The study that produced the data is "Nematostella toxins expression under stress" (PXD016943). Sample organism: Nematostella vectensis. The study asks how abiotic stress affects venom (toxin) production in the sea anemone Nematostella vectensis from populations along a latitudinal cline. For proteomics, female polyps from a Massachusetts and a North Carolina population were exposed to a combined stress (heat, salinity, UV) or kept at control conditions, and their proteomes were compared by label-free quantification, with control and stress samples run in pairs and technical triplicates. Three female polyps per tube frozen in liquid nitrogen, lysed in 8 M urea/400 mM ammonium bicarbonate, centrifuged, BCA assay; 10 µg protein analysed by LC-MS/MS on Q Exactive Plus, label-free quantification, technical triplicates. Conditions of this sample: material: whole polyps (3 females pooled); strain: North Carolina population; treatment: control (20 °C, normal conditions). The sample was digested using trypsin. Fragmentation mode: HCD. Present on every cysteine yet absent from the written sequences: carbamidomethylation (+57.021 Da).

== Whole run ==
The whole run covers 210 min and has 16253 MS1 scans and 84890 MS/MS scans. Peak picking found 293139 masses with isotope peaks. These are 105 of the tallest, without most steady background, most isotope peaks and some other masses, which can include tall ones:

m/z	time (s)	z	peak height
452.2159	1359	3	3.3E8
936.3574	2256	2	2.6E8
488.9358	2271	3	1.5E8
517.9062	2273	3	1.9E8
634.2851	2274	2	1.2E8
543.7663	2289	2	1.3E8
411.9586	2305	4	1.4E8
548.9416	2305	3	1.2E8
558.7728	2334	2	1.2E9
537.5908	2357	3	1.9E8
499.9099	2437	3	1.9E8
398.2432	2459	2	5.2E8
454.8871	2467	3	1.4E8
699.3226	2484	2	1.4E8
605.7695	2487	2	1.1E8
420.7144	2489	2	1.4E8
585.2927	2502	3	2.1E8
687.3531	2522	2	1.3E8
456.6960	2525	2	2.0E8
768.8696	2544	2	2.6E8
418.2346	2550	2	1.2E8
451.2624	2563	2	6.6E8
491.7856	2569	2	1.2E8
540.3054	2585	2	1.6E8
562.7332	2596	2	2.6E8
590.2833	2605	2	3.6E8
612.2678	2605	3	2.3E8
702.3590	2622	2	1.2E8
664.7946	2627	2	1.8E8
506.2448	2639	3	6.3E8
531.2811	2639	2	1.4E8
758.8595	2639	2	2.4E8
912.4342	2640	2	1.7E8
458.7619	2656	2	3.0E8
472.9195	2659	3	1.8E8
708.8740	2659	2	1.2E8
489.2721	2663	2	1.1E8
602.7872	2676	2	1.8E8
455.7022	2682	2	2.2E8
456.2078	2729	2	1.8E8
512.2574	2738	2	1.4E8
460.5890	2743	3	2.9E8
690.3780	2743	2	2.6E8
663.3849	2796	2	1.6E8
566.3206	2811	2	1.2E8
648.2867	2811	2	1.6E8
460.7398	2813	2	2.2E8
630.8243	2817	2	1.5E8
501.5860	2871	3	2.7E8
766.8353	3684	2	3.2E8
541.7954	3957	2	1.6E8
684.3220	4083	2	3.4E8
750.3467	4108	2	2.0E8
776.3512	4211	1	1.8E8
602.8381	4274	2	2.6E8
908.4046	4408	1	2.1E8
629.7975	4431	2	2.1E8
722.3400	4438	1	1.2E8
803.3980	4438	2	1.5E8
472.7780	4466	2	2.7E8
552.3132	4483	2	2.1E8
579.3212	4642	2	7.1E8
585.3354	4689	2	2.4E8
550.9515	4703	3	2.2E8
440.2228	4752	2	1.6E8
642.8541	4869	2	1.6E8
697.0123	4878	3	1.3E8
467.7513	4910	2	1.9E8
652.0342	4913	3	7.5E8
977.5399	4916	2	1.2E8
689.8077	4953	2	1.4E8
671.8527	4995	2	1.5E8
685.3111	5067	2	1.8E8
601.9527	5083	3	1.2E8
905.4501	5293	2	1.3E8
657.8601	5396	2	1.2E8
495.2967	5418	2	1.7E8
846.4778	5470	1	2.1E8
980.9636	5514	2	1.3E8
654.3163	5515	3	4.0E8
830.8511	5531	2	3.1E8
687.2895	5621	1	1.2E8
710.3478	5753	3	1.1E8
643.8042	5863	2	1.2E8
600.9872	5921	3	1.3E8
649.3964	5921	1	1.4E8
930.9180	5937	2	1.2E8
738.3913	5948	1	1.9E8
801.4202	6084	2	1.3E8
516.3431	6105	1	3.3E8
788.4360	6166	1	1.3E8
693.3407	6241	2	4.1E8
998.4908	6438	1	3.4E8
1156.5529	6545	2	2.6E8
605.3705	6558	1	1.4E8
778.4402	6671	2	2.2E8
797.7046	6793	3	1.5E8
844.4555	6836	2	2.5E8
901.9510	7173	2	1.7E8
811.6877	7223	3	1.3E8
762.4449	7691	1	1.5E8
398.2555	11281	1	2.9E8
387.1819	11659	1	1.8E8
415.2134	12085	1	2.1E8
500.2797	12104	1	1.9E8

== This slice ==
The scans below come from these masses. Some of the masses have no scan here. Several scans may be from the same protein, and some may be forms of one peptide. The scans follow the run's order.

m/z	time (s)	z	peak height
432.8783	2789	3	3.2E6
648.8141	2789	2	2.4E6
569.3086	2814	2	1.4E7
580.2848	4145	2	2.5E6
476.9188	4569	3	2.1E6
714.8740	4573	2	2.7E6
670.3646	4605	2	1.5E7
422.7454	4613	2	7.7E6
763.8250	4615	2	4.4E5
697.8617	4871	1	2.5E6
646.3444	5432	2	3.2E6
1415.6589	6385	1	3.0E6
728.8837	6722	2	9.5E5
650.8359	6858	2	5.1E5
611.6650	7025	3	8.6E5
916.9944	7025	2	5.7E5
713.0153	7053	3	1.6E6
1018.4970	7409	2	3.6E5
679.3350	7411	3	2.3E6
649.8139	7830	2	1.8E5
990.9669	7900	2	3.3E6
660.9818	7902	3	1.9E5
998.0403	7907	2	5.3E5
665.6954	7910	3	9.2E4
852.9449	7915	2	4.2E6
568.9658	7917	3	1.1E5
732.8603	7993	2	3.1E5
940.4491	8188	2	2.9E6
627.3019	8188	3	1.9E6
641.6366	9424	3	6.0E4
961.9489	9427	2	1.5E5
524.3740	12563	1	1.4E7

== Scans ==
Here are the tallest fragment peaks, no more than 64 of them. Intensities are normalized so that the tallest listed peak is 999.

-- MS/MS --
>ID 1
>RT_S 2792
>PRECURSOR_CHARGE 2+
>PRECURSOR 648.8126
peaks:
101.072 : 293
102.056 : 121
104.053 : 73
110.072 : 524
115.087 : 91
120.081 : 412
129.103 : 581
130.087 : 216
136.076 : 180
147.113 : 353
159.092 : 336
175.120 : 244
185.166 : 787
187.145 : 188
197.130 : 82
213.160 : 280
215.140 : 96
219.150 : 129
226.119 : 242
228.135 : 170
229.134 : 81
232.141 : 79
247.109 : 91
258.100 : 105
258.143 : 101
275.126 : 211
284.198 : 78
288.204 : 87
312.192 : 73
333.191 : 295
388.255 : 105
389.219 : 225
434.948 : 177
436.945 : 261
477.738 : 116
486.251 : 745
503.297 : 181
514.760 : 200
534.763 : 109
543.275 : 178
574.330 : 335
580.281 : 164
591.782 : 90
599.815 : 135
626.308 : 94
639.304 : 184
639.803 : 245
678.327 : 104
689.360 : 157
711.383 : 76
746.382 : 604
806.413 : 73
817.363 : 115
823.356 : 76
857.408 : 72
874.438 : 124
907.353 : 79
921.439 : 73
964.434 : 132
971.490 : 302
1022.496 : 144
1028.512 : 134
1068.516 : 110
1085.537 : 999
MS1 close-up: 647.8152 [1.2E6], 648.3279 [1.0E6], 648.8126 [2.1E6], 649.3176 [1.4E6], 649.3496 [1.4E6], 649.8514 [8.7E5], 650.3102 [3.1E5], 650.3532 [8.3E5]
Candidate: HHDNAELFWK - 99%
From: Alanine--glyoxylate aminotransferase (NEMVEDRAFT_v1g112567, A7SBV0)
Ions assigned:
* 102.056 = imm(E)
* 110.072 = imm(H)
* 120.081 = imm(F)
* 129.103 = y1-H2O
* 130.087 = y1-NH3
* 147.113 = y1
* 159.092 = imm(W)
* 275.126 = b2
* 333.191 = y2
* 580.281 = y9^2+
* 639.803 = p-H2O^2+
* 817.363 = b7
* 964.434 = b8
* 1022.496 = y8

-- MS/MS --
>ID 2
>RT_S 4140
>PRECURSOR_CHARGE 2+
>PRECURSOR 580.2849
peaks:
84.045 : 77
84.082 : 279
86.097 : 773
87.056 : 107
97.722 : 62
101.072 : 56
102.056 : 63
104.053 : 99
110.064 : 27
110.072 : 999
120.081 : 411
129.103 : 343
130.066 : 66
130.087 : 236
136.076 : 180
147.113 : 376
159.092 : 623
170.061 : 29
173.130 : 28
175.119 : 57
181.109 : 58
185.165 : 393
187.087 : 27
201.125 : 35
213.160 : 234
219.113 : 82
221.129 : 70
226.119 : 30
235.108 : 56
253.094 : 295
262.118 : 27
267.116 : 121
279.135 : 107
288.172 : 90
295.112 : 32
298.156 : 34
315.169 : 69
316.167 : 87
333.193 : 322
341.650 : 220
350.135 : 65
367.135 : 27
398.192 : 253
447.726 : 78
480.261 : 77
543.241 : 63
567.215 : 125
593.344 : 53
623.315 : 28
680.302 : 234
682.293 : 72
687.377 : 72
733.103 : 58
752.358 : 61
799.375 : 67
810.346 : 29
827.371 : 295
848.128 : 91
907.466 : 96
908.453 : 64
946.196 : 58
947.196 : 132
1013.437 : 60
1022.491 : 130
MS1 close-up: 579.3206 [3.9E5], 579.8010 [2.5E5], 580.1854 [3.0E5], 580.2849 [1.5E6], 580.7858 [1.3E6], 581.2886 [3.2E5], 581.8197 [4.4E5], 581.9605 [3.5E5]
Against scan 1, this peptide measures about 137.06 Da lighter. Recurring here: scan 1's y1, y2 and y8. Moved by the same mass: scan 1's b7 to 680.302 (b6 here), b8 to 827.371 (b7 here).
Candidate: HDNAELFWK - 99%
From: Alanine--glyoxylate aminotransferase (NEMVEDRAFT_v1g112567, A7SBV0)
Ions assigned:
* 84.045 = imm(E-H2O)
* 84.082 = imm(K-NH3)
* 86.097 = imm(L/I)
* 87.056 = imm(N)
* 102.056 = imm(E)
* 110.072 = imm(H)
* 120.081 = imm(F)
* 129.103 = y1-H2O
* 130.087 = y1-NH3
* 147.113 = y1
* 159.092 = imm(W)
* 253.094 = b2
* 316.167 = y2-NH3
* 333.193 = y2
* 367.135 = b3
* 480.261 = y3
* 567.215 = b5
* 593.344 = y4
* 680.302 = b6
* 799.375 = a7
* 810.346 = b7-NH3
* 827.371 = b7
* 907.466 = y7
* 1013.437 = b8
* 1022.491 = y8

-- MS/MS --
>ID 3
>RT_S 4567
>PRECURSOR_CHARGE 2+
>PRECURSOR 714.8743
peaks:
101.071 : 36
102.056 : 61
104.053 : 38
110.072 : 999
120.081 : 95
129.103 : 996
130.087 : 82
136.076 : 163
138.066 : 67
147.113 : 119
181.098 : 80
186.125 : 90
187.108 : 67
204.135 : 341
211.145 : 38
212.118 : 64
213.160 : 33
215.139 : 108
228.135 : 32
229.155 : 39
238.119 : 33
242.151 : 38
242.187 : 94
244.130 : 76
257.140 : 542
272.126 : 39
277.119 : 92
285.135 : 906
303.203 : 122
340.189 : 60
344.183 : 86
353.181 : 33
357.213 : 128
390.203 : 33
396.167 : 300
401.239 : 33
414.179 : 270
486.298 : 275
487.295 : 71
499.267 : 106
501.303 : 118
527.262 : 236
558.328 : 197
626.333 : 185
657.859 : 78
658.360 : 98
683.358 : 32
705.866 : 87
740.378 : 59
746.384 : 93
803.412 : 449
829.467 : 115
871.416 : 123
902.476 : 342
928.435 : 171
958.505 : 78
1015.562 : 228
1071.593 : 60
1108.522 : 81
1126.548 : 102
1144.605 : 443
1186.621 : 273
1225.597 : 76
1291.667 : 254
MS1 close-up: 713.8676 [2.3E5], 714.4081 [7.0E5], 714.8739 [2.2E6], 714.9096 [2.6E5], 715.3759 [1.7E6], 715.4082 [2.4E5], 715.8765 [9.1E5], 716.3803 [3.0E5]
Candidate: HFEIVGGMGPTVGK - 99%
From: Alanine--glyoxylate aminotransferase (NEMVEDRAFT_v1g112567, A7SBV0)
Ions assigned:
* 102.056 = imm(E)
* 104.053 = imm(M)
* 110.072 = imm(H)
* 120.081 = imm(F)
* 129.103 = y1-H2O
* 130.087 = y1-NH3
* 147.113 = y1
* 186.125 = y2-H2O
* 187.108 = y2-NH3
* 204.135 = y2
* 213.160 = IV internal
* 257.140 = a2
* 277.119 = FE internal
* 285.135 = b2
* 303.203 = y3
* 390.203 = FEI internal
* 396.167 = b3-H2O
* 414.179 = b3
* 499.267 = a4
* 501.303 = y5
* 527.262 = b4
* 558.328 = y6
* 626.333 = b5
* 683.358 = b6
* 705.866 = p-H2O^2+
* 740.378 = b7
* 746.384 = y8
* 803.412 = y9
* 871.416 = b8
* 902.476 = y10
* 928.435 = b9
* 1015.562 = y11
* 1108.522 = b11-H2O
* 1126.548 = b11
* 1144.605 = y12
* 1225.597 = b12
* 1291.667 = y13

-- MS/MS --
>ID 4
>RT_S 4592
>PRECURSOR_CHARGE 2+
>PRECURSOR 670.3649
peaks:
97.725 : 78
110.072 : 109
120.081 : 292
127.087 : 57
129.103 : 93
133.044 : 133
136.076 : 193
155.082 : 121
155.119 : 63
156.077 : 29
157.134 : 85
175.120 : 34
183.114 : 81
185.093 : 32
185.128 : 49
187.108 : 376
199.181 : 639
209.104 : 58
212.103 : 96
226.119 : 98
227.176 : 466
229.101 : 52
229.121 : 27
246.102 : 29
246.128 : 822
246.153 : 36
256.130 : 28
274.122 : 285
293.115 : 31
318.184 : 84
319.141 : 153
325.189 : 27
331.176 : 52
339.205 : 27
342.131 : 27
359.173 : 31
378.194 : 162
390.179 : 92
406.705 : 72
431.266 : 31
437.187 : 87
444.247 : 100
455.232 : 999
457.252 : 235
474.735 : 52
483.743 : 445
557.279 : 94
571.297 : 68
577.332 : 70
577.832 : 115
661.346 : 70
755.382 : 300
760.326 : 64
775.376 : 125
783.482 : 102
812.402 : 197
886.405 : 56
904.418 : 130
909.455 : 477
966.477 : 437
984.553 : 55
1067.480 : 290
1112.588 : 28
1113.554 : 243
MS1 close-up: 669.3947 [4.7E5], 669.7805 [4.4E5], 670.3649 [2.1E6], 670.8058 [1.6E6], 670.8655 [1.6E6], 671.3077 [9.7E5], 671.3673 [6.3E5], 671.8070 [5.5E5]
Candidate: LLFGPGPSNPNAR - 99%
From: Alanine--glyoxylate aminotransferase (NEMVEDRAFT_v1g112567, A7SBV0)
Ions assigned:
* 120.081 = imm(F)
* 127.087 = GP-CO internal
* 155.082 = GP internal
* 175.120 = y1
* 185.093 = PS internal
* 199.181 = a2
* 212.103 = NP internal
* 227.176 = b2
* 318.184 = LFG internal
* 359.173 = FGPG internal
* 378.194 = y7^2+
* 406.705 = y8^2+
* 431.266 = b4
* 455.232 = y9^2+
* 457.252 = y4
* 474.735 = y10-H2O^2+
* 483.743 = y10^2+
* 557.279 = y11^2+
* 571.297 = y5
* 755.382 = y7
* 812.402 = y8
* 909.455 = y9
* 966.477 = y10
* 1113.554 = y11

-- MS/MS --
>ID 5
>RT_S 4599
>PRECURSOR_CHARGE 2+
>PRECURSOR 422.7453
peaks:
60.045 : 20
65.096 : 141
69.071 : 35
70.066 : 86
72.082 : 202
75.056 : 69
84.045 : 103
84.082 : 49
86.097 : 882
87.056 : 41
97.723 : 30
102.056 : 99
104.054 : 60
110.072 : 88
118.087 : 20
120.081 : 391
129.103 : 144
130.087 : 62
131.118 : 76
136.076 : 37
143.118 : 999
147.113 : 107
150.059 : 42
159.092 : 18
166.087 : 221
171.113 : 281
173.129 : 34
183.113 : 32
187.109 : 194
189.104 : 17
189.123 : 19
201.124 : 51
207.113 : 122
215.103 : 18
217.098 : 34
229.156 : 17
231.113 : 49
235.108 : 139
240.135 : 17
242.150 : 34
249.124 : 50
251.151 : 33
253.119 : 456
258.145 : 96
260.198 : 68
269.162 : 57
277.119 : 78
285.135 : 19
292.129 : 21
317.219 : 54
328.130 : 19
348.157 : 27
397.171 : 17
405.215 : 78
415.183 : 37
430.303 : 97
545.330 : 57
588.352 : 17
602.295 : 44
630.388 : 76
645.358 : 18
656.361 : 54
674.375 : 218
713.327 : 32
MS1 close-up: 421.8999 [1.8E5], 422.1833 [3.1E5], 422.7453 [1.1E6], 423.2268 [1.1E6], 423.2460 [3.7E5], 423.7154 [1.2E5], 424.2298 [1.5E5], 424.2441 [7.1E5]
Candidate: GIEDLGLK - 80%; alternatively GLEDLGIK - 20%
These differ only by I and L, which have the same mass.
From: Alanine--glyoxylate aminotransferase (NEMVEDRAFT_v1g112567, A7SBV0)
Ions assigned for the first candidate:
* 84.045 = imm(E-H2O)
* 84.082 = imm(K-NH3)
* 86.097 = imm(L/I)
* 102.056 = imm(E)
* 129.103 = y1-H2O
* 130.087 = y1-NH3
* 143.118 = a2
* 147.113 = y1
* 171.113 = b2
* 260.198 = y2
* 317.219 = y3
* 397.171 = b4-H2O
* 415.183 = b4
* 430.303 = y4
* 545.330 = y5
* 656.361 = y6-H2O
* 674.375 = y6

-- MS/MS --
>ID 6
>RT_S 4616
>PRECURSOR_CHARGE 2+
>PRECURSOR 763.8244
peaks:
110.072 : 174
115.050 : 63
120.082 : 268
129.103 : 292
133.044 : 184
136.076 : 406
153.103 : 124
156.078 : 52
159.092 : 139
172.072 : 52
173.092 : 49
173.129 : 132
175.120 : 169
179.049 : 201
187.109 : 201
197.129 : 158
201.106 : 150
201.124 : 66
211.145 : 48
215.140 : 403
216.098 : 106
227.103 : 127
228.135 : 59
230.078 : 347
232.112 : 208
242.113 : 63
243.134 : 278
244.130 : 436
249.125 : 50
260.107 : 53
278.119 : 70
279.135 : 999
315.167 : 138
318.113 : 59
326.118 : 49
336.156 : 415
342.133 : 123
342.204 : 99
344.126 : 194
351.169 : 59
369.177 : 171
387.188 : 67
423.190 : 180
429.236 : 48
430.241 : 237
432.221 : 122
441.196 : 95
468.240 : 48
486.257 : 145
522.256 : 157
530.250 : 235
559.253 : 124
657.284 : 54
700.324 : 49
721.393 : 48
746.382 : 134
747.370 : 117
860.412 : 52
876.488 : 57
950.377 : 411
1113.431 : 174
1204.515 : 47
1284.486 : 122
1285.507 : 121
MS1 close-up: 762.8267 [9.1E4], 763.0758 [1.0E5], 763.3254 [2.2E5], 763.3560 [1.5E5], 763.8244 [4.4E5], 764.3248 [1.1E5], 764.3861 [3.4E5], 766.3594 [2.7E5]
Candidate: EIGNYWGCDEGAR - 70%; alternatively other - 30%
From: Alanine--glyoxylate aminotransferase (NEMVEDRAFT_v1g112567, A7SBV0), if the peptide is right
Ions assigned:
* 133.044 = imm(C(cam))
* 136.076 = imm(Y)
* 159.092 = imm(W)
* 175.120 = y1
* 215.140 = a2
* 243.134 = b2
* 432.221 = y4
* 559.253 = b5-H2O
* 950.377 = y8
* 1113.431 = y9
* 1284.486 = y11

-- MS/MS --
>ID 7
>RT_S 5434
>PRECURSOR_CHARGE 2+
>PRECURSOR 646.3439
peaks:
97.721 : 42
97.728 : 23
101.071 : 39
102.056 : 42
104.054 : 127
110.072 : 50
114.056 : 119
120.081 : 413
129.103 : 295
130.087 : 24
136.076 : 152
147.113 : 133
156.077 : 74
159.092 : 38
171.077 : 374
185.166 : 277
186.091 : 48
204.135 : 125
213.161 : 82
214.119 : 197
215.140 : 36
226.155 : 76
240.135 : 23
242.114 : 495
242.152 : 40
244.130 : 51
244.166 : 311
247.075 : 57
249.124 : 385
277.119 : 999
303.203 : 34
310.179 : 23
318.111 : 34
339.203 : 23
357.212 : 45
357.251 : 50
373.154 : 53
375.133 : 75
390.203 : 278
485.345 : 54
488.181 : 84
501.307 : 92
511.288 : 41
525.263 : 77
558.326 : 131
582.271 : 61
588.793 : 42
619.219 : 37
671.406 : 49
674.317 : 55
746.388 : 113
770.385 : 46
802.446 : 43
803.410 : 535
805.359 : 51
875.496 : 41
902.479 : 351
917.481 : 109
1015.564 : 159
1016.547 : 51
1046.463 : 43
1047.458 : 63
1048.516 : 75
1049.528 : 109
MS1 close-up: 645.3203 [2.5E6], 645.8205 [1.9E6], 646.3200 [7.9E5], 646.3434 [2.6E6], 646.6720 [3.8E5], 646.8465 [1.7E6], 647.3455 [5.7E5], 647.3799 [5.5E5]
Compared with scan 3, this peptide measures about 137.06 Da lighter. Shared peaks include scan 3's y2, y3, y5, y6, y8, y9, y10 and y11. Moved by the same mass: that scan's b3 to 277.119 (b2 here), b4 to 390.203 (b3 here).
Candidate: FEIVGGMGPTVGK - 99%
From: Alanine--glyoxylate aminotransferase (NEMVEDRAFT_v1g112567, A7SBV0)
Ions assigned:
* 102.056 = imm(E)
* 104.054 = imm(M)
* 120.081 = imm(F)
* 129.103 = y1-H2O
* 130.087 = y1-NH3
* 147.113 = y1
* 185.166 = IV-CO internal
* 204.135 = y2
* 213.161 = IV internal
* 214.119 = VGG internal
* 249.124 = a2
* 277.119 = b2
* 303.203 = y3
* 390.203 = b3
* 501.307 = y5
* 558.326 = y6
* 746.388 = y8
* 803.410 = y9
* 902.479 = y10
* 1015.564 = y11

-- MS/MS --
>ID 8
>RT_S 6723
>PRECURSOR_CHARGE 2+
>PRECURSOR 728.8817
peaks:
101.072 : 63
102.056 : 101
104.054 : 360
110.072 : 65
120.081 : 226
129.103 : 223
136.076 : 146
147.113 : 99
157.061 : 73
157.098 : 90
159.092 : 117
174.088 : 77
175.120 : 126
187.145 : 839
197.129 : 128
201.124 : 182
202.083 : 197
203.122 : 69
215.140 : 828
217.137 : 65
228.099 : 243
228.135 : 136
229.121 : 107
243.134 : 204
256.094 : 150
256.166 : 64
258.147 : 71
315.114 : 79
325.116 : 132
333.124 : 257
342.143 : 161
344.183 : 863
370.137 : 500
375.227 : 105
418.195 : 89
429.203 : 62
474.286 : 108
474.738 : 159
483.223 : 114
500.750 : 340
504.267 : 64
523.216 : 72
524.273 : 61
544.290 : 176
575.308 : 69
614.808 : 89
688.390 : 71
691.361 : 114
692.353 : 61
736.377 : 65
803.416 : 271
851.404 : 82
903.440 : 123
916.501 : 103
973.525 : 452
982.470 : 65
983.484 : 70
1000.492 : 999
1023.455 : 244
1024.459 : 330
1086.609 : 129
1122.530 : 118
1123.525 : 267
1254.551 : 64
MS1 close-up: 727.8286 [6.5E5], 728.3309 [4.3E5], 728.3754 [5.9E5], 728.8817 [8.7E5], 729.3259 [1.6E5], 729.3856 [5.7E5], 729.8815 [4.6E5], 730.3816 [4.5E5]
Candidate: TIEIPPDFPNWK - 99%
From: Alanine--glyoxylate aminotransferase (NEMVEDRAFT_v1g112567, A7SBV0)
Ions assigned:
* 102.056 = imm(E)
* 120.081 = imm(F)
* 129.103 = y1-H2O
* 147.113 = y1
* 159.092 = imm(W)
* 187.145 = a2
* 197.129 = b2-H2O
* 215.140 = b2
* 243.134 = IE internal
* 344.183 = b3
* 500.750 = y8^2+
* 544.290 = y4
* 691.361 = y5
* 903.440 = y7
* 1000.492 = y8

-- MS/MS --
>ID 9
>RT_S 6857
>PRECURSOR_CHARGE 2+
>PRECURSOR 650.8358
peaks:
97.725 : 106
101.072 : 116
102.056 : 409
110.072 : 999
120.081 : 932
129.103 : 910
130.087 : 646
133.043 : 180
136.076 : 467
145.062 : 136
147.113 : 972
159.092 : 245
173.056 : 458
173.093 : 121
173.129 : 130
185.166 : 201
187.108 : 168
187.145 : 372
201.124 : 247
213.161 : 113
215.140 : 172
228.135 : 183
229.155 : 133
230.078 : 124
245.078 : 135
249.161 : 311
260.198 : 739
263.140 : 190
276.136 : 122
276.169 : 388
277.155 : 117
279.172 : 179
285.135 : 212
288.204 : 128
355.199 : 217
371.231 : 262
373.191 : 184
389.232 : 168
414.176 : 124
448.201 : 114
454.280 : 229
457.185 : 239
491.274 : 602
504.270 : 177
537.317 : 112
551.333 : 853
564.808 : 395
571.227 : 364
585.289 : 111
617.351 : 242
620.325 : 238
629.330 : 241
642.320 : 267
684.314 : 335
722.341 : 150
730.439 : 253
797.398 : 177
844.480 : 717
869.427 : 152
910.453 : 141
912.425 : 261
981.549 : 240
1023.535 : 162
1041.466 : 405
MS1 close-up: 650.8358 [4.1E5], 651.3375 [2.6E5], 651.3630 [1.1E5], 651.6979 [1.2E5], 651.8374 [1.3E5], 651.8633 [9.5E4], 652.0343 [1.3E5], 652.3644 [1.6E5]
Candidate: (carb)-EFHNILDEIK - 90%
From: Alanine--glyoxylate aminotransferase (NEMVEDRAFT_v1g112567, A7SBV0)
Ions assigned:
* 102.056 = imm(E)
* 110.072 = imm(H)
* 120.081 = imm(F)
* 129.103 = y1-H2O
* 130.087 = y1-NH3
* 145.062 = a1
* 147.113 = y1
* 173.056 = b1
* 228.135 = NI internal
* 245.078 = DE internal
* 260.198 = y2
* 285.135 = FH internal
* 371.231 = y3-H2O
* 448.201 = b7-NH3^2+
* 457.185 = b3
* 491.274 = y8^2+
* 504.270 = y4
* 564.808 = y9^2+
* 571.227 = b4
* 617.351 = y5
* 642.320 = p-NH3^2+
* 684.314 = b5
* 730.439 = y6
* 797.398 = b6
* 844.480 = y7
* 912.425 = b7
* 981.549 = y8
* 1041.466 = b8

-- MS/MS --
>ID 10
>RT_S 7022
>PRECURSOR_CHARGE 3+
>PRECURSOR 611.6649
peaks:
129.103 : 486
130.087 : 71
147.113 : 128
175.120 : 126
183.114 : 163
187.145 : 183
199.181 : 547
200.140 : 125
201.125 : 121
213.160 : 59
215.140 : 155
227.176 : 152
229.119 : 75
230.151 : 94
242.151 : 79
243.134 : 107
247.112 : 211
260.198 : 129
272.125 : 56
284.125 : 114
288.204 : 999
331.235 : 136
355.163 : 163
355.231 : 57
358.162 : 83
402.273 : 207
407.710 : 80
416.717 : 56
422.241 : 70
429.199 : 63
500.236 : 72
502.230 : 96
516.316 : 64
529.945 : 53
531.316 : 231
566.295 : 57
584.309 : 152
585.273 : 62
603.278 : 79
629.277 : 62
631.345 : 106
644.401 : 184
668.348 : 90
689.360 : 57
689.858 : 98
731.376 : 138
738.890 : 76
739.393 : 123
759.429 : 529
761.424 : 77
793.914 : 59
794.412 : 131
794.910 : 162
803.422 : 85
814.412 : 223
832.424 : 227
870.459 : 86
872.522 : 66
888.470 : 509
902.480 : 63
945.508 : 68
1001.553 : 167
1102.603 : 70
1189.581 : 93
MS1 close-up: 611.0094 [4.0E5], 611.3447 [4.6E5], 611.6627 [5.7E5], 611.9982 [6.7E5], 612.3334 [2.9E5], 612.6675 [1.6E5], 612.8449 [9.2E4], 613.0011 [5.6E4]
Candidate: KTPGEAFTLEDIEAALK - 99%
From: Alanine--glyoxylate aminotransferase (NEMVEDRAFT_v1g112567, A7SBV0)
Ions assigned:
* 129.103 = y1-H2O
* 130.087 = y1-NH3
* 147.113 = y1
* 230.151 = b2
* 260.198 = y2
* 272.125 = EAA internal
* 284.125 = PGE internal
* 331.235 = y3
* 355.163 = PGEA internal
* 358.162 = LED internal
* 402.273 = y4
* 407.710 = b8-H2O^2+
* 416.717 = b8^2+
* 429.199 = DIEA internal
* 502.230 = PGEAF internal
* 531.316 = y5
* 566.295 = b6-H2O
* 584.309 = b6
* 603.278 = PGEAFT internal
* 644.401 = y6
* 731.376 = b7
* 759.429 = y7
* 814.412 = b8-H2O
* 832.424 = b8
* 870.459 = y8-H2O
* 888.470 = y8
* 945.508 = b9
* 1001.553 = y9
* 1102.603 = y10
* 1189.581 = b11

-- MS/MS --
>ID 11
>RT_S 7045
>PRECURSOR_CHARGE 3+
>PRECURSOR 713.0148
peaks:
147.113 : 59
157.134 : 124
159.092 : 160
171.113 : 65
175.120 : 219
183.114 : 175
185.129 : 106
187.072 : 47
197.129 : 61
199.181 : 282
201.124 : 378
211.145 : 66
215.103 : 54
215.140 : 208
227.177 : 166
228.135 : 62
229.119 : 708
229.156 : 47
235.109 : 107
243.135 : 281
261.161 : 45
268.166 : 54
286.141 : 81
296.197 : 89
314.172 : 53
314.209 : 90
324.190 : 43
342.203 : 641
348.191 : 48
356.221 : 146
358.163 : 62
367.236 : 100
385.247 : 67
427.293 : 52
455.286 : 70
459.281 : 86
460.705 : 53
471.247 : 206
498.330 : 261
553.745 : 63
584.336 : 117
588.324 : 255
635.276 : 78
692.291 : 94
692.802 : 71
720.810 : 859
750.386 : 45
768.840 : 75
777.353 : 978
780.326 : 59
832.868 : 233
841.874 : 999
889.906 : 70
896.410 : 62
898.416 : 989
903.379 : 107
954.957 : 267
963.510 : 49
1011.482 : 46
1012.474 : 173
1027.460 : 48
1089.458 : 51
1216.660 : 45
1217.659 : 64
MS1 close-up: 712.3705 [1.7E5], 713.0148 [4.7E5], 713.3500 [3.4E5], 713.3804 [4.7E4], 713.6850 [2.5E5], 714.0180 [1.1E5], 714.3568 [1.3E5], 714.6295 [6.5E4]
Candidate: LDILEIGNYWGCDEGARR - 99%
From: Alanine--glyoxylate aminotransferase (NEMVEDRAFT_v1g112567, A7SBV0)
Ions assigned:
* 159.092 = imm(W)
* 171.113 = IG internal
* 175.120 = y1
* 187.072 = EG internal
* 199.181 = IL-CO internal
* 201.124 = a2
* 215.140 = LE-CO internal
* 227.177 = IL internal
* 229.119 = b2
* 243.135 = LE internal
* 314.209 = a3
* 324.190 = b3-H2O
* 342.203 = b3
* 356.221 = ILE internal
* 427.293 = a4
* 455.286 = b4
* 459.281 = y4
* 460.705 = y8^2+
* 471.247 = DILE internal
* 553.745 = y9^2+
* 584.336 = b5
* 588.324 = y5
* 635.276 = y10^2+
* 720.810 = y12^2+
* 768.840 = y13-NH3^2+
* 777.353 = y13^2+
* 832.868 = y14-H2O^2+
* 841.874 = y14^2+
* 889.906 = y15-NH3^2+
* 898.416 = y15^2+
* 903.379 = y8-NH3
* 954.957 = y16^2+
* 1012.474 = y17^2+
* 1089.458 = y9-NH3

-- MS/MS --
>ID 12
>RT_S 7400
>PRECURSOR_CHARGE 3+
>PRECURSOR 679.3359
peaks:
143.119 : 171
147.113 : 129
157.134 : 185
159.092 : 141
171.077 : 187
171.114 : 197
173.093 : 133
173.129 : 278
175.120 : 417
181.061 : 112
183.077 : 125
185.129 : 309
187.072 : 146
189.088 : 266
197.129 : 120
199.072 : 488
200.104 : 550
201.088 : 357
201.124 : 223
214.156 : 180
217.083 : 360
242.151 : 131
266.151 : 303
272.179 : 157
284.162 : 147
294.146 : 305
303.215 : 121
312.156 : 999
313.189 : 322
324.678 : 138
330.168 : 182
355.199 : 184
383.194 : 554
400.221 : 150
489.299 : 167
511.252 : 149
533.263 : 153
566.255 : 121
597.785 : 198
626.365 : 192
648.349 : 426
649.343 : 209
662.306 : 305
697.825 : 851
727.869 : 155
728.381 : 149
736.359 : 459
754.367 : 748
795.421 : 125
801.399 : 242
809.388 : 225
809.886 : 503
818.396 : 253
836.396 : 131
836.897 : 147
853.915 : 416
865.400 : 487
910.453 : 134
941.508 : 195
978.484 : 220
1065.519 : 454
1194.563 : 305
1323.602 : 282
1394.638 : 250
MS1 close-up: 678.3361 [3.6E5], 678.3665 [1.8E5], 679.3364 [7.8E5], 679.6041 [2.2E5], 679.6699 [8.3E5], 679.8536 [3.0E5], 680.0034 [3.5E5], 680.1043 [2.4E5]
Candidate: ESLAQLAEESLESCWKR - 99%
From: Alanine--glyoxylate aminotransferase (NEMVEDRAFT_v1g112567, A7SBV0)
Ions assigned:
* 157.134 = LA-CO internal
* 159.092 = imm(W)
* 173.093 = AE-CO internal
* 173.129 = SL-CO internal
* 175.120 = y1
* 183.077 = AE-H2O internal
* 185.129 = LA internal
* 189.088 = a2
* 199.072 = b2-H2O
* 200.104 = AQ internal
* 201.088 = AE internal
* 201.124 = SL internal
* 214.156 = QL-CO internal
* 217.083 = b2
* 242.151 = QL internal
* 303.215 = y2
* 312.156 = b3-H2O
* 313.189 = LAQ internal
* 330.168 = b3
* 383.194 = b4-H2O
* 400.221 = SLAQ internal
* 489.299 = y3
* 511.252 = b5-H2O
* 533.263 = y8^2+
* 597.785 = y9^2+
* 662.306 = y10^2+
* 697.825 = y11^2+
* 736.359 = y5
* 754.367 = y12^2+
* 809.388 = y13-H2O^2+
* 809.886 = y13-NH3^2+
* 818.396 = y13^2+
* 853.915 = y14^2+
* 865.400 = y6
* 910.453 = y15^2+
* 978.484 = y7
* 1065.519 = y8
* 1194.563 = y9
* 1323.602 = y10
* 1394.638 = y11

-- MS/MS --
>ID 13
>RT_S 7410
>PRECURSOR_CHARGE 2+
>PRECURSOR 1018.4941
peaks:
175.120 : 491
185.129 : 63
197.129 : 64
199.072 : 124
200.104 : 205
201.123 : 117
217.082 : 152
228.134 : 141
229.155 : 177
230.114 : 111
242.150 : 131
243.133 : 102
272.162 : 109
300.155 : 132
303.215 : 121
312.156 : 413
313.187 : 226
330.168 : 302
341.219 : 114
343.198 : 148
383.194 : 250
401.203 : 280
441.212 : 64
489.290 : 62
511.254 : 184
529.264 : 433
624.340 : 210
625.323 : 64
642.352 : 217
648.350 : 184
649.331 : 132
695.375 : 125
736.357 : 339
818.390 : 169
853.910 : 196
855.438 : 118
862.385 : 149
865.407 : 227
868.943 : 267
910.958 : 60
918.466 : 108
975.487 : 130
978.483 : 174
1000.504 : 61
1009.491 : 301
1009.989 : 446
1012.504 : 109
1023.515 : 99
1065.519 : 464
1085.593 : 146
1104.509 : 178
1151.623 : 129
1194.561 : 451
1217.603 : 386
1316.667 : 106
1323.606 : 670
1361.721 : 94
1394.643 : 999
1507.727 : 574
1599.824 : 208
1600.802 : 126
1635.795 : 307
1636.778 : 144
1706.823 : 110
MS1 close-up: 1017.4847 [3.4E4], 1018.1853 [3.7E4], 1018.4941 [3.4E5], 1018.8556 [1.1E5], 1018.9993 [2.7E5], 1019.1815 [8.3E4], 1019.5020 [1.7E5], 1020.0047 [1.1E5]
The same neutral mass as scan 12, at another charge and at about the same time. Recurring here: that scan's y6, y7, y8, y9, y10, y11, y13^2+ and y14^2+.
Candidate: ESLAQLAEESLESCWKR - 99%
From: Alanine--glyoxylate aminotransferase (NEMVEDRAFT_v1g112567, A7SBV0)
Ions assigned:
* 175.120 = y1
* 185.129 = LA internal
* 199.072 = b2-H2O
* 200.104 = AQ internal
* 201.123 = SL internal
* 217.082 = b2
* 242.150 = QL internal
* 243.133 = LE internal
* 272.162 = SLA internal
* 303.215 = y2
* 312.156 = b3-H2O
* 313.187 = LAQ internal
* 330.168 = b3
* 383.194 = b4-H2O
* 401.203 = b4
* 489.290 = y3
* 511.254 = b5-H2O
* 529.264 = b5
* 624.340 = b6-H2O
* 625.323 = b6-NH3
* 642.352 = b6
* 649.331 = y4
* 695.375 = b7-H2O
* 736.357 = y5
* 818.390 = y13^2+
* 853.910 = y14^2+
* 865.407 = y6
* 978.483 = y7
* 1009.491 = p-H2O^2+
* 1009.989 = p-NH3^2+
* 1065.519 = y8
* 1194.561 = y9
* 1323.606 = y10
* 1394.643 = y11
* 1507.727 = y12
* 1635.795 = y13
* 1706.823 = y14

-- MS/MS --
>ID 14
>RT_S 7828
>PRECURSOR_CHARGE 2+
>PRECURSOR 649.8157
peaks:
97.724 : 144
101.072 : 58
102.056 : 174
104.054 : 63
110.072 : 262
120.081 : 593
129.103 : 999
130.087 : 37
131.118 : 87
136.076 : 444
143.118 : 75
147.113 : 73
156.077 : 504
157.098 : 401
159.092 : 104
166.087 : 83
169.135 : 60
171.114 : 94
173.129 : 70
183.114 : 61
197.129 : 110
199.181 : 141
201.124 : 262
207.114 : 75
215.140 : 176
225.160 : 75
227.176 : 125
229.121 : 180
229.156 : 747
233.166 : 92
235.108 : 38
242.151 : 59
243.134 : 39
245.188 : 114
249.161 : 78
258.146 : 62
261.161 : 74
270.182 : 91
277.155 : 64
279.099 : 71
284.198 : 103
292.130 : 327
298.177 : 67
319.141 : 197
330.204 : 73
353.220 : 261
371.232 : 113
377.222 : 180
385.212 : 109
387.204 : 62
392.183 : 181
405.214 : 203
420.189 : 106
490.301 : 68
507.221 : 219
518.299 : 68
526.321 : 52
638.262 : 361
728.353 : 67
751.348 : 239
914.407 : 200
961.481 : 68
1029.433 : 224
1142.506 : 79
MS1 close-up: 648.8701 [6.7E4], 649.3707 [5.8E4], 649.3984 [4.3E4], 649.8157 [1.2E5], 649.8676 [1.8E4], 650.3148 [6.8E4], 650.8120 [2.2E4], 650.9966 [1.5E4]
Candidate: GVLDYLMSTYH - 99%
From: Alanine--glyoxylate aminotransferase (NEMVEDRAFT_v1g112567, A7SBV0)
Ions assigned:
* 104.054 = imm(M)
* 110.072 = imm(H)
* 129.103 = a2
* 136.076 = imm(Y)
* 156.077 = y1
* 157.098 = b2
* 201.124 = LD-CO internal
* 229.121 = LD internal
* 249.161 = YL-CO internal
* 270.182 = b3
* 277.155 = YL internal
* 279.099 = DY internal
* 319.141 = y2
* 385.212 = b4
* 392.183 = LDY internal
* 420.189 = y3
* 507.221 = y4
* 638.262 = y5
* 751.348 = y6
* 914.407 = y7
* 1029.433 = y8

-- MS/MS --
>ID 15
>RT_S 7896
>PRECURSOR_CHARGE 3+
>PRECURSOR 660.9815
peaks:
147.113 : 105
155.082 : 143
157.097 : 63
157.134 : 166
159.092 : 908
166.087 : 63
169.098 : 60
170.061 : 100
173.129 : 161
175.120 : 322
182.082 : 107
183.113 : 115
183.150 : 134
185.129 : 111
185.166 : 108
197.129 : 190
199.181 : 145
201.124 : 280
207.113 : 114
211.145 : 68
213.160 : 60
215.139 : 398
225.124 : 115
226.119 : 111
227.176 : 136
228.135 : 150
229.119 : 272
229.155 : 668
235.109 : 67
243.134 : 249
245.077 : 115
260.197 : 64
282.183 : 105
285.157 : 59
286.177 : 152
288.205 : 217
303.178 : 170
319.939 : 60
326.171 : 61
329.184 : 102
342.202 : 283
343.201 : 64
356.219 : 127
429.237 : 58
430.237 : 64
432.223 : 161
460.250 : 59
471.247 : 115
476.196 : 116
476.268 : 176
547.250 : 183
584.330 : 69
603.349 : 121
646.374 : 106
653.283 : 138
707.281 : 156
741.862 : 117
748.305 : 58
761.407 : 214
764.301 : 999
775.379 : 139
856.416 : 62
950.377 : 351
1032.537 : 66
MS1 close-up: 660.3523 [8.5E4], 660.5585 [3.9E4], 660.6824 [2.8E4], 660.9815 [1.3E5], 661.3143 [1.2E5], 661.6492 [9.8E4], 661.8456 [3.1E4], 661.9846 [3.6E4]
Compared with scan 11, the neutral mass is about 156.10 Da lighter. The peaks in common include scan 11's b2, b3, b5 and y1. Moved by the same mass: scan 11's y4 to 303.178 (y3 here), y5 to 432.223 (y4 here).
Candidate: LDILEIGNYWGCDEGAR - 99%
From: Alanine--glyoxylate aminotransferase (NEMVEDRAFT_v1g112567, A7SBV0)
Ions assigned:
* 159.092 = imm(W)
* 175.120 = y1
* 201.124 = a2
* 229.119 = b2
* 285.157 = IGN internal
* 303.178 = y3
* 342.202 = b3
* 356.219 = ILE internal
* 432.223 = y4
* 471.247 = DILE internal
* 547.250 = y5
* 584.330 = b5
* 707.281 = y6
* 764.301 = y7
* 950.377 = y8

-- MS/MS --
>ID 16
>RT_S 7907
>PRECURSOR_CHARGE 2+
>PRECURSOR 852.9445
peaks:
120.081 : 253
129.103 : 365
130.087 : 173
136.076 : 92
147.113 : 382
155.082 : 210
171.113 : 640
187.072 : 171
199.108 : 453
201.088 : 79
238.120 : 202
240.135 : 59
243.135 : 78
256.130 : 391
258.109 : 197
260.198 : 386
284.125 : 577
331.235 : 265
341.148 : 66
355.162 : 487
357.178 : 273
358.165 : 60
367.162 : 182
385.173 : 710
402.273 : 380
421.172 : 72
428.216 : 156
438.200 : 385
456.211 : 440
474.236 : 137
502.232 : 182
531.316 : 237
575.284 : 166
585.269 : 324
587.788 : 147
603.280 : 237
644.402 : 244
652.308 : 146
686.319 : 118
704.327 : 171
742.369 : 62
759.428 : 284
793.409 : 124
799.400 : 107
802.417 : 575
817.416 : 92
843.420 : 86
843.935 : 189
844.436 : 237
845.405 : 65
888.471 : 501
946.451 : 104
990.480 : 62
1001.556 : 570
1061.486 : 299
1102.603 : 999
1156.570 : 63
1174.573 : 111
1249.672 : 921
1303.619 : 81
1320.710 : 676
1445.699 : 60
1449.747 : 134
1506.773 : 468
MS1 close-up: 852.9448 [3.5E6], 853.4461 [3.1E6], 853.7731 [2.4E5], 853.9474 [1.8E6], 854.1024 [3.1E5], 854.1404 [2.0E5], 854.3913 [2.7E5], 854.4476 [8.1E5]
Compared with scan 10, this peptide measures about 128.10 Da lighter. Recurring here: that scan's y3, y4, y5, y6, y7, y8, y9 and y10. Moved by the same mass: scan 10's b6 to 456.211 (b5 here), b7 to 603.280 (b6 here), b8 to 704.327 (b7 here), b9 to 817.416 (b8 here), b11 to 1061.486 (b10 here).
Candidate: TPGEAFTLEDIEAALK - 99%
From: Alanine--glyoxylate aminotransferase (NEMVEDRAFT_v1g112567, A7SBV0)
Ions assigned:
* 120.081 = imm(F)
* 129.103 = y1-H2O
* 130.087 = y1-NH3
* 147.113 = y1
* 155.082 = PG internal
* 171.113 = a2
* 187.072 = GE internal
* 199.108 = b2
* 201.088 = EA internal
* 238.120 = b3-H2O
* 243.135 = LE internal
* 256.130 = b3
* 258.109 = GEA internal
* 260.198 = y2
* 284.125 = PGE internal
* 331.235 = y3
* 355.162 = PGEA internal
* 357.178 = a4
* 358.165 = LED internal
* 367.162 = b4-H2O
* 385.173 = b4
* 402.273 = y4
* 428.216 = a5
* 438.200 = b5-H2O
* 456.211 = b5
* 502.232 = PGEAF internal
* 531.316 = y5
* 575.284 = a6
* 585.269 = b6-H2O
* 603.280 = b6
* 644.402 = y6
* 686.319 = b7-H2O
* 704.327 = b7
* 759.428 = y7
* 793.409 = y15-H2O^2+
* 799.400 = b8-H2O
* 802.417 = y15^2+
* 817.416 = b8
* 843.935 = p-H2O^2+
* 844.436 = p-NH3^2+
* 888.471 = y8
* 946.451 = b9
* 1001.556 = y9
* 1061.486 = b10
* 1102.603 = y10
* 1174.573 = b11
* 1249.672 = y11
* 1303.619 = b12
* 1320.710 = y12
* 1449.747 = y13
* 1506.773 = y14

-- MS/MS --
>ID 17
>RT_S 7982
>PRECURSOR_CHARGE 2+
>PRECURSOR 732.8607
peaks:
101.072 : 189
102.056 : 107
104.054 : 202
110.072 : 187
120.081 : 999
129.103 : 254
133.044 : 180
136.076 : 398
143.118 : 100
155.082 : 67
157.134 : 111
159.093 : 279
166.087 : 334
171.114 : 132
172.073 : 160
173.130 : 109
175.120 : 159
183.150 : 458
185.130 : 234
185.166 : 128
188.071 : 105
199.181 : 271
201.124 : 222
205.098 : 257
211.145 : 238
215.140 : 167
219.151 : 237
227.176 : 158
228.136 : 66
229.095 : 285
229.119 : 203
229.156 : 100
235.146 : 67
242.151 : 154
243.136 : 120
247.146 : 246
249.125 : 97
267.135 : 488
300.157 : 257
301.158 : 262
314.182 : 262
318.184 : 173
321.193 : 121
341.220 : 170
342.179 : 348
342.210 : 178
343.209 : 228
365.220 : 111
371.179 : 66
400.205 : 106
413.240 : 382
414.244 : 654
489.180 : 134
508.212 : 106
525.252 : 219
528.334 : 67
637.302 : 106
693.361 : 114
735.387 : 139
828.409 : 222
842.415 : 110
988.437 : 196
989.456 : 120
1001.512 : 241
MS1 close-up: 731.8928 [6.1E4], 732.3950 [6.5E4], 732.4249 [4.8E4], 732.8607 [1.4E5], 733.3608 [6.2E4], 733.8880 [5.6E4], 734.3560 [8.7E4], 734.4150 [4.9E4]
Candidate: VFGCPPGICPITF - 99%
From: Alanine--glyoxylate aminotransferase (NEMVEDRAFT_v1g112567, A7SBV0)
Ions assigned:
* 120.081 = imm(F)
* 133.044 = imm(C(cam))
* 166.087 = y1
* 219.151 = a2
* 247.146 = b2
* 249.125 = y2-H2O
* 267.135 = y2
* 365.220 = PPGI internal
* 525.252 = PPGIC internal
* 637.302 = y5
* 828.409 = b8
* 988.437 = b9
* 1001.512 = y9

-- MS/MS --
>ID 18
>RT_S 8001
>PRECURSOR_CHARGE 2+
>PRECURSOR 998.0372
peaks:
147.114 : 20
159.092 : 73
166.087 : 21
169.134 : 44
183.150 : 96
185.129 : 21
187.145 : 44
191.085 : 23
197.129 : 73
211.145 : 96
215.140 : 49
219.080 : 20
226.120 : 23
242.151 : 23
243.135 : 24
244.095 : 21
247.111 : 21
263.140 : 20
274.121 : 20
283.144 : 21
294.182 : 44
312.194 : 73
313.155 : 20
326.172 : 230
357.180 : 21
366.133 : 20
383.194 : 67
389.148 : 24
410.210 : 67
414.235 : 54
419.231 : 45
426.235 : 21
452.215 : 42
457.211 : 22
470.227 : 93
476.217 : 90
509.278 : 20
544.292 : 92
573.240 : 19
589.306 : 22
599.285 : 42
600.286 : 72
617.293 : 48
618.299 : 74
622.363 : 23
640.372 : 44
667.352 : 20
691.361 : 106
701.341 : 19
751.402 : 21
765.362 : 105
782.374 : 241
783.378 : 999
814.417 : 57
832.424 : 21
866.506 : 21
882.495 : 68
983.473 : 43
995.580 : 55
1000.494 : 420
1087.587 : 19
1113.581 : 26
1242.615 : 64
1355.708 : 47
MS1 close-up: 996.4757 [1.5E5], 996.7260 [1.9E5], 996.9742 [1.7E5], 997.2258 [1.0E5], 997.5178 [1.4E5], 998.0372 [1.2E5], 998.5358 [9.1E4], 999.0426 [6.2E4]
Against scan 8, this peptide measures about 538.31 Da heavier. Shared peaks include scan 8's y1, y4, y5 and y8. Moved by the same mass: that scan's b3 to 882.495 (b8 here).
Candidate: LPTLNTIEIPPDFPNWK - 99%
From: Alanine--glyoxylate aminotransferase (NEMVEDRAFT_v1g112567, A7SBV0)
Ions assigned:
* 147.114 = y1
* 159.092 = imm(W)
* 183.150 = a2
* 211.145 = b2
* 294.182 = b3-H2O
* 312.194 = b3
* 426.235 = PTLN internal
* 457.211 = PPDF internal
* 544.292 = y4
* 622.363 = b6-H2O
* 640.372 = b6
* 691.361 = y5
* 882.495 = b8
* 983.473 = y8-NH3
* 995.580 = b9
* 1000.494 = y8
* 1113.581 = y9
* 1242.615 = y10
* 1355.708 = y11

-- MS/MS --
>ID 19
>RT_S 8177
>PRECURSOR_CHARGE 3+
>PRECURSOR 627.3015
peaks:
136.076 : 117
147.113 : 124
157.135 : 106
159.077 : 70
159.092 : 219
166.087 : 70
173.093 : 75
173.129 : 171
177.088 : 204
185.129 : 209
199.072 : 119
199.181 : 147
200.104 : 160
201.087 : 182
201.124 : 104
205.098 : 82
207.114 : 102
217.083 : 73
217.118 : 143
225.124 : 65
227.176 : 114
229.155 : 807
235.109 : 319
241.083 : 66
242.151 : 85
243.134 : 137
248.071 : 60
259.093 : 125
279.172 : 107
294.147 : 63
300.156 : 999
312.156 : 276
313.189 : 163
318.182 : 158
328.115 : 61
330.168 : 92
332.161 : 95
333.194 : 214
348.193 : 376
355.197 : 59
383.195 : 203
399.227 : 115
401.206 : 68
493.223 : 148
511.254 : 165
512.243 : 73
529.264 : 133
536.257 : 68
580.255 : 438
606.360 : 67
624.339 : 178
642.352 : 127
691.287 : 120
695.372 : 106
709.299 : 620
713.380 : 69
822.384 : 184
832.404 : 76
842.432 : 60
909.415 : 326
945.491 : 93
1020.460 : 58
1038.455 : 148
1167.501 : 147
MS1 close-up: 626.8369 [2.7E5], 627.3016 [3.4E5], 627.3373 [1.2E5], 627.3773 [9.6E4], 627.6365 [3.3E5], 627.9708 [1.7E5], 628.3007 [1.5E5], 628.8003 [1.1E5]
Relative to scan 13, the neutral mass is about 156.09 Da lighter. Recurring here: that scan's b2, b3, b4, b5 and b6. Shifted by that mass: that scan's y3 to 333.194 (y2 here), y5 to 580.255 (y4 here), y6 to 709.299 (y5 here), y7 to 822.384 (y6 here), y8 to 909.415 (y7 here).
Candidate: ESLAQLAEESLESCWK - 99%
From: Alanine--glyoxylate aminotransferase (NEMVEDRAFT_v1g112567, A7SBV0)
Ions assigned:
* 147.113 = y1
* 157.135 = LA-CO internal
* 159.092 = imm(W)
* 173.093 = AE-CO internal
* 173.129 = SL-CO internal
* 185.129 = LA internal
* 199.072 = b2-H2O
* 200.104 = AQ internal
* 201.087 = AE internal
* 201.124 = SL internal
* 217.083 = b2
* 225.124 = LE-H2O internal
* 241.083 = EE-H2O internal
* 242.151 = QL internal
* 243.134 = LE internal
* 248.071 = SC internal
* 259.093 = EE internal
* 312.156 = b3-H2O
* 313.189 = LAQ internal
* 330.168 = b3
* 333.194 = y2
* 383.195 = b4-H2O
* 401.206 = b4
* 493.223 = y3
* 511.254 = b5-H2O
* 512.243 = b5-NH3
* 529.264 = b5
* 580.255 = y4
* 624.339 = b6-H2O
* 642.352 = b6
* 691.287 = y5-H2O
* 695.372 = b7-H2O
* 709.299 = y5
* 713.380 = b7
* 822.384 = y6
* 832.404 = y14^2+
* 842.432 = b8
* 909.415 = y7
* 1020.460 = y8-H2O
* 1038.455 = y8
* 1167.501 = y9

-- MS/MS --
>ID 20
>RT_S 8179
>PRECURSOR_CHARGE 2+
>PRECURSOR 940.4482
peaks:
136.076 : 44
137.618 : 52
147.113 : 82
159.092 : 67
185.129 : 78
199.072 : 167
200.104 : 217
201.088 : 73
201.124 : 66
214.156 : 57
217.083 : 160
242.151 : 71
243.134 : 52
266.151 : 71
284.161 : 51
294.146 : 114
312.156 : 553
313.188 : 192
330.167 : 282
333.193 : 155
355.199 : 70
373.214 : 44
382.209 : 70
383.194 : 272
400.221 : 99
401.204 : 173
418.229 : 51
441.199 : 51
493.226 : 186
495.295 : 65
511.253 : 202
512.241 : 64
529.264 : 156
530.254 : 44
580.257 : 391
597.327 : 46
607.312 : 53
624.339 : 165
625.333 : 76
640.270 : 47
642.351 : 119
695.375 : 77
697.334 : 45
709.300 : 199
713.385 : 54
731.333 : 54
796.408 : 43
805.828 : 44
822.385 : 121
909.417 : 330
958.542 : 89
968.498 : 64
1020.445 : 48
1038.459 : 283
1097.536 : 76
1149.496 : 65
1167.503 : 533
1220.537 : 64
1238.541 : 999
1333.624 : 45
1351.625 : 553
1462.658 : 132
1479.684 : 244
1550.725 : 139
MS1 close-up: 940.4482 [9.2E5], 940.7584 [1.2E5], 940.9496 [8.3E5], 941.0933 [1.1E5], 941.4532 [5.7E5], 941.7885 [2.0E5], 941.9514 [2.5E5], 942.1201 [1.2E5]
Same neutral mass as scan 19, in a different charge state and at about the same time. The peaks in common include that scan's y2, y3, y4, y5, y6, y7, y8 and y9.
Candidate: ESLAQLAEESLESCWK - 99%
From: Alanine--glyoxylate aminotransferase (NEMVEDRAFT_v1g112567, A7SBV0)
Ions assigned:
* 147.113 = y1
* 159.092 = imm(W)
* 185.129 = LA internal
* 199.072 = b2-H2O
* 200.104 = AQ internal
* 201.088 = AE internal
* 201.124 = SL internal
* 214.156 = QL-CO internal
* 217.083 = b2
* 242.151 = QL internal
* 243.134 = LE internal
* 312.156 = b3-H2O
* 313.188 = LAQ internal
* 330.167 = b3
* 333.193 = y2
* 383.194 = b4-H2O
* 400.221 = SLAQ internal
* 401.204 = b4
* 493.226 = y3
* 511.253 = b5-H2O
* 512.241 = b5-NH3
* 529.264 = b5
* 580.257 = y4
* 624.339 = b6-H2O
* 642.351 = b6
* 695.375 = b7-H2O
* 709.300 = y5
* 713.385 = b7
* 822.385 = y6
* 909.417 = y7
* 1020.445 = y8-H2O
* 1038.459 = y8
* 1149.496 = y9-H2O
* 1167.503 = y9
* 1220.537 = y10-H2O
* 1238.541 = y10
* 1333.624 = y11-H2O
* 1351.625 = y11
* 1462.658 = y12-NH3
* 1479.684 = y12
* 1550.725 = y13

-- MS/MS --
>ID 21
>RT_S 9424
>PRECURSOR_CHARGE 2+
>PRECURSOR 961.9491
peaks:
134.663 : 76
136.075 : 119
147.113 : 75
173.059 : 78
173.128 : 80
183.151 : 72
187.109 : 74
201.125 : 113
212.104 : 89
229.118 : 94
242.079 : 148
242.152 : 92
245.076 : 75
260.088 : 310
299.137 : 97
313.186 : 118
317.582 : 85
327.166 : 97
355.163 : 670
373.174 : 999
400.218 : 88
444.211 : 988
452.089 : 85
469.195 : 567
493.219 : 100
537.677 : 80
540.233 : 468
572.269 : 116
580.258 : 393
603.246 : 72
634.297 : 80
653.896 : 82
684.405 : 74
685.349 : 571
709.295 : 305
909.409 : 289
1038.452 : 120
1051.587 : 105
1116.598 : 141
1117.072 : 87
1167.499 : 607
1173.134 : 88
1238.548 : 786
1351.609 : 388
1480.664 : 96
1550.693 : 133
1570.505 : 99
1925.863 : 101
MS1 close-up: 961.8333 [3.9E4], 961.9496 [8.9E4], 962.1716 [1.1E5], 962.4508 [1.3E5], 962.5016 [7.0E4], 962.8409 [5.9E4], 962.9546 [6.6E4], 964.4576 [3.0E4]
Against scan 19, the neutral mass is about 43.00 Da heavier. Recurring here: that scan's y1, y3, y4, y5, y7, y8 and y9. Shifted by that mass: that scan's b2 to 260.088, b3 to 373.174, b4 to 444.211, b5 to 572.269, b6 to 685.349.
Candidate: (carb)-ESLAQLAEESLESCWK - 90%
From: Alanine--glyoxylate aminotransferase (NEMVEDRAFT_v1g112567, A7SBV0)
Ions assigned:
* 147.113 = y1
* 173.059 = b1
* 173.128 = SL-CO internal
* 201.125 = SL internal
* 242.079 = b2-H2O
* 260.088 = b2
* 313.186 = LAQ internal
* 355.163 = b3-H2O
* 373.174 = b3
* 400.218 = SLAQ internal
* 444.211 = b4
* 493.219 = y3
* 572.269 = b5
* 580.258 = y4
* 685.349 = b6
* 709.295 = y5
* 909.409 = y7
* 1038.452 = y8
* 1167.499 = y9
* 1238.548 = y10
* 1351.609 = y11
* 1550.693 = y13

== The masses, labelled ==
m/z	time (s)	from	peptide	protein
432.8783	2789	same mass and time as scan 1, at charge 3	HHDNAELFWK	Alanine--glyoxylate aminotransferase (A7SBV0)
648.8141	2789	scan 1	HHDNAELFWK	Alanine--glyoxylate aminotransferase (A7SBV0)
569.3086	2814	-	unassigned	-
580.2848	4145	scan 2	HDNAELFWK	Alanine--glyoxylate aminotransferase (A7SBV0)
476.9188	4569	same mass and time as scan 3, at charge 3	HFEIVGGMGPTVGK	Alanine--glyoxylate aminotransferase (A7SBV0)
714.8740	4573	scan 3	HFEIVGGMGPTVGK	Alanine--glyoxylate aminotransferase (A7SBV0)
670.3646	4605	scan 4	LLFGPGPSNPNAR	Alanine--glyoxylate aminotransferase (A7SBV0)
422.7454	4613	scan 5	GIEDLGLK (I or L uncertain)	Alanine--glyoxylate aminotransferase (A7SBV0)
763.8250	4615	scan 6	EIGNYWGCDEGAR (uncertain)	Alanine--glyoxylate aminotransferase (A7SBV0), if the peptide is right
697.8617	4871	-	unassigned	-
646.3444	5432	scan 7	FEIVGGMGPTVGK	Alanine--glyoxylate aminotransferase (A7SBV0)
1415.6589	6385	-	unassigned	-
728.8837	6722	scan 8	TIEIPPDFPNWK	Alanine--glyoxylate aminotransferase (A7SBV0)
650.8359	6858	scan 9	(carb)-EFHNILDEIK	Alanine--glyoxylate aminotransferase (A7SBV0)
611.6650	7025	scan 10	KTPGEAFTLEDIEAALK	Alanine--glyoxylate aminotransferase (A7SBV0)
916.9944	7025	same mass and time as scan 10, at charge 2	KTPGEAFTLEDIEAALK	Alanine--glyoxylate aminotransferase (A7SBV0)
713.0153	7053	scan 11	LDILEIGNYWGCDEGARR	Alanine--glyoxylate aminotransferase (A7SBV0)
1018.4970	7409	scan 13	ESLAQLAEESLESCWKR	Alanine--glyoxylate aminotransferase (A7SBV0)
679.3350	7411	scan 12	ESLAQLAEESLESCWKR	Alanine--glyoxylate aminotransferase (A7SBV0)
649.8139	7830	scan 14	GVLDYLMSTYH	Alanine--glyoxylate aminotransferase (A7SBV0)
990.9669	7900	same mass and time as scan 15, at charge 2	LDILEIGNYWGCDEGAR	Alanine--glyoxylate aminotransferase (A7SBV0)
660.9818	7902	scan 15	LDILEIGNYWGCDEGAR	Alanine--glyoxylate aminotransferase (A7SBV0)
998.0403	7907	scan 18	LPTLNTIEIPPDFPNWK	Alanine--glyoxylate aminotransferase (A7SBV0)
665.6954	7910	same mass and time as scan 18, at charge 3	LPTLNTIEIPPDFPNWK	Alanine--glyoxylate aminotransferase (A7SBV0)
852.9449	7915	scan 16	TPGEAFTLEDIEAALK	Alanine--glyoxylate aminotransferase (A7SBV0)
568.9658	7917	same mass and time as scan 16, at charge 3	TPGEAFTLEDIEAALK	Alanine--glyoxylate aminotransferase (A7SBV0)
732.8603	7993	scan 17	VFGCPPGICPITF	Alanine--glyoxylate aminotransferase (A7SBV0)
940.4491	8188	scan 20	ESLAQLAEESLESCWK	Alanine--glyoxylate aminotransferase (A7SBV0)
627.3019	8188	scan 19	ESLAQLAEESLESCWK	Alanine--glyoxylate aminotransferase (A7SBV0)
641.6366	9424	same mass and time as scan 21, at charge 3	(carb)-ESLAQLAEESLESCWK	Alanine--glyoxylate aminotransferase (A7SBV0)
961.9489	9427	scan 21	(carb)-ESLAQLAEESLESCWK	Alanine--glyoxylate aminotransferase (A7SBV0)
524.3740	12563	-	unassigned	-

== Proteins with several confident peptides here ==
- Scans 1, 2, 3, 4, 5, 7, 8, 9, 10, 11, 12, 13, 14, 15, 16, 17, 18, 19, 20 and 21: 17 peptides of Alanine--glyoxylate aminotransferase (NEMVEDRAFT_v1g112567, A7SBV0). These scans cover residues 23-35, 51-60, 127-143, 209-221, 241-258, 273-307 and 317-357 of its 393 residues. Scan 6 may belong here too.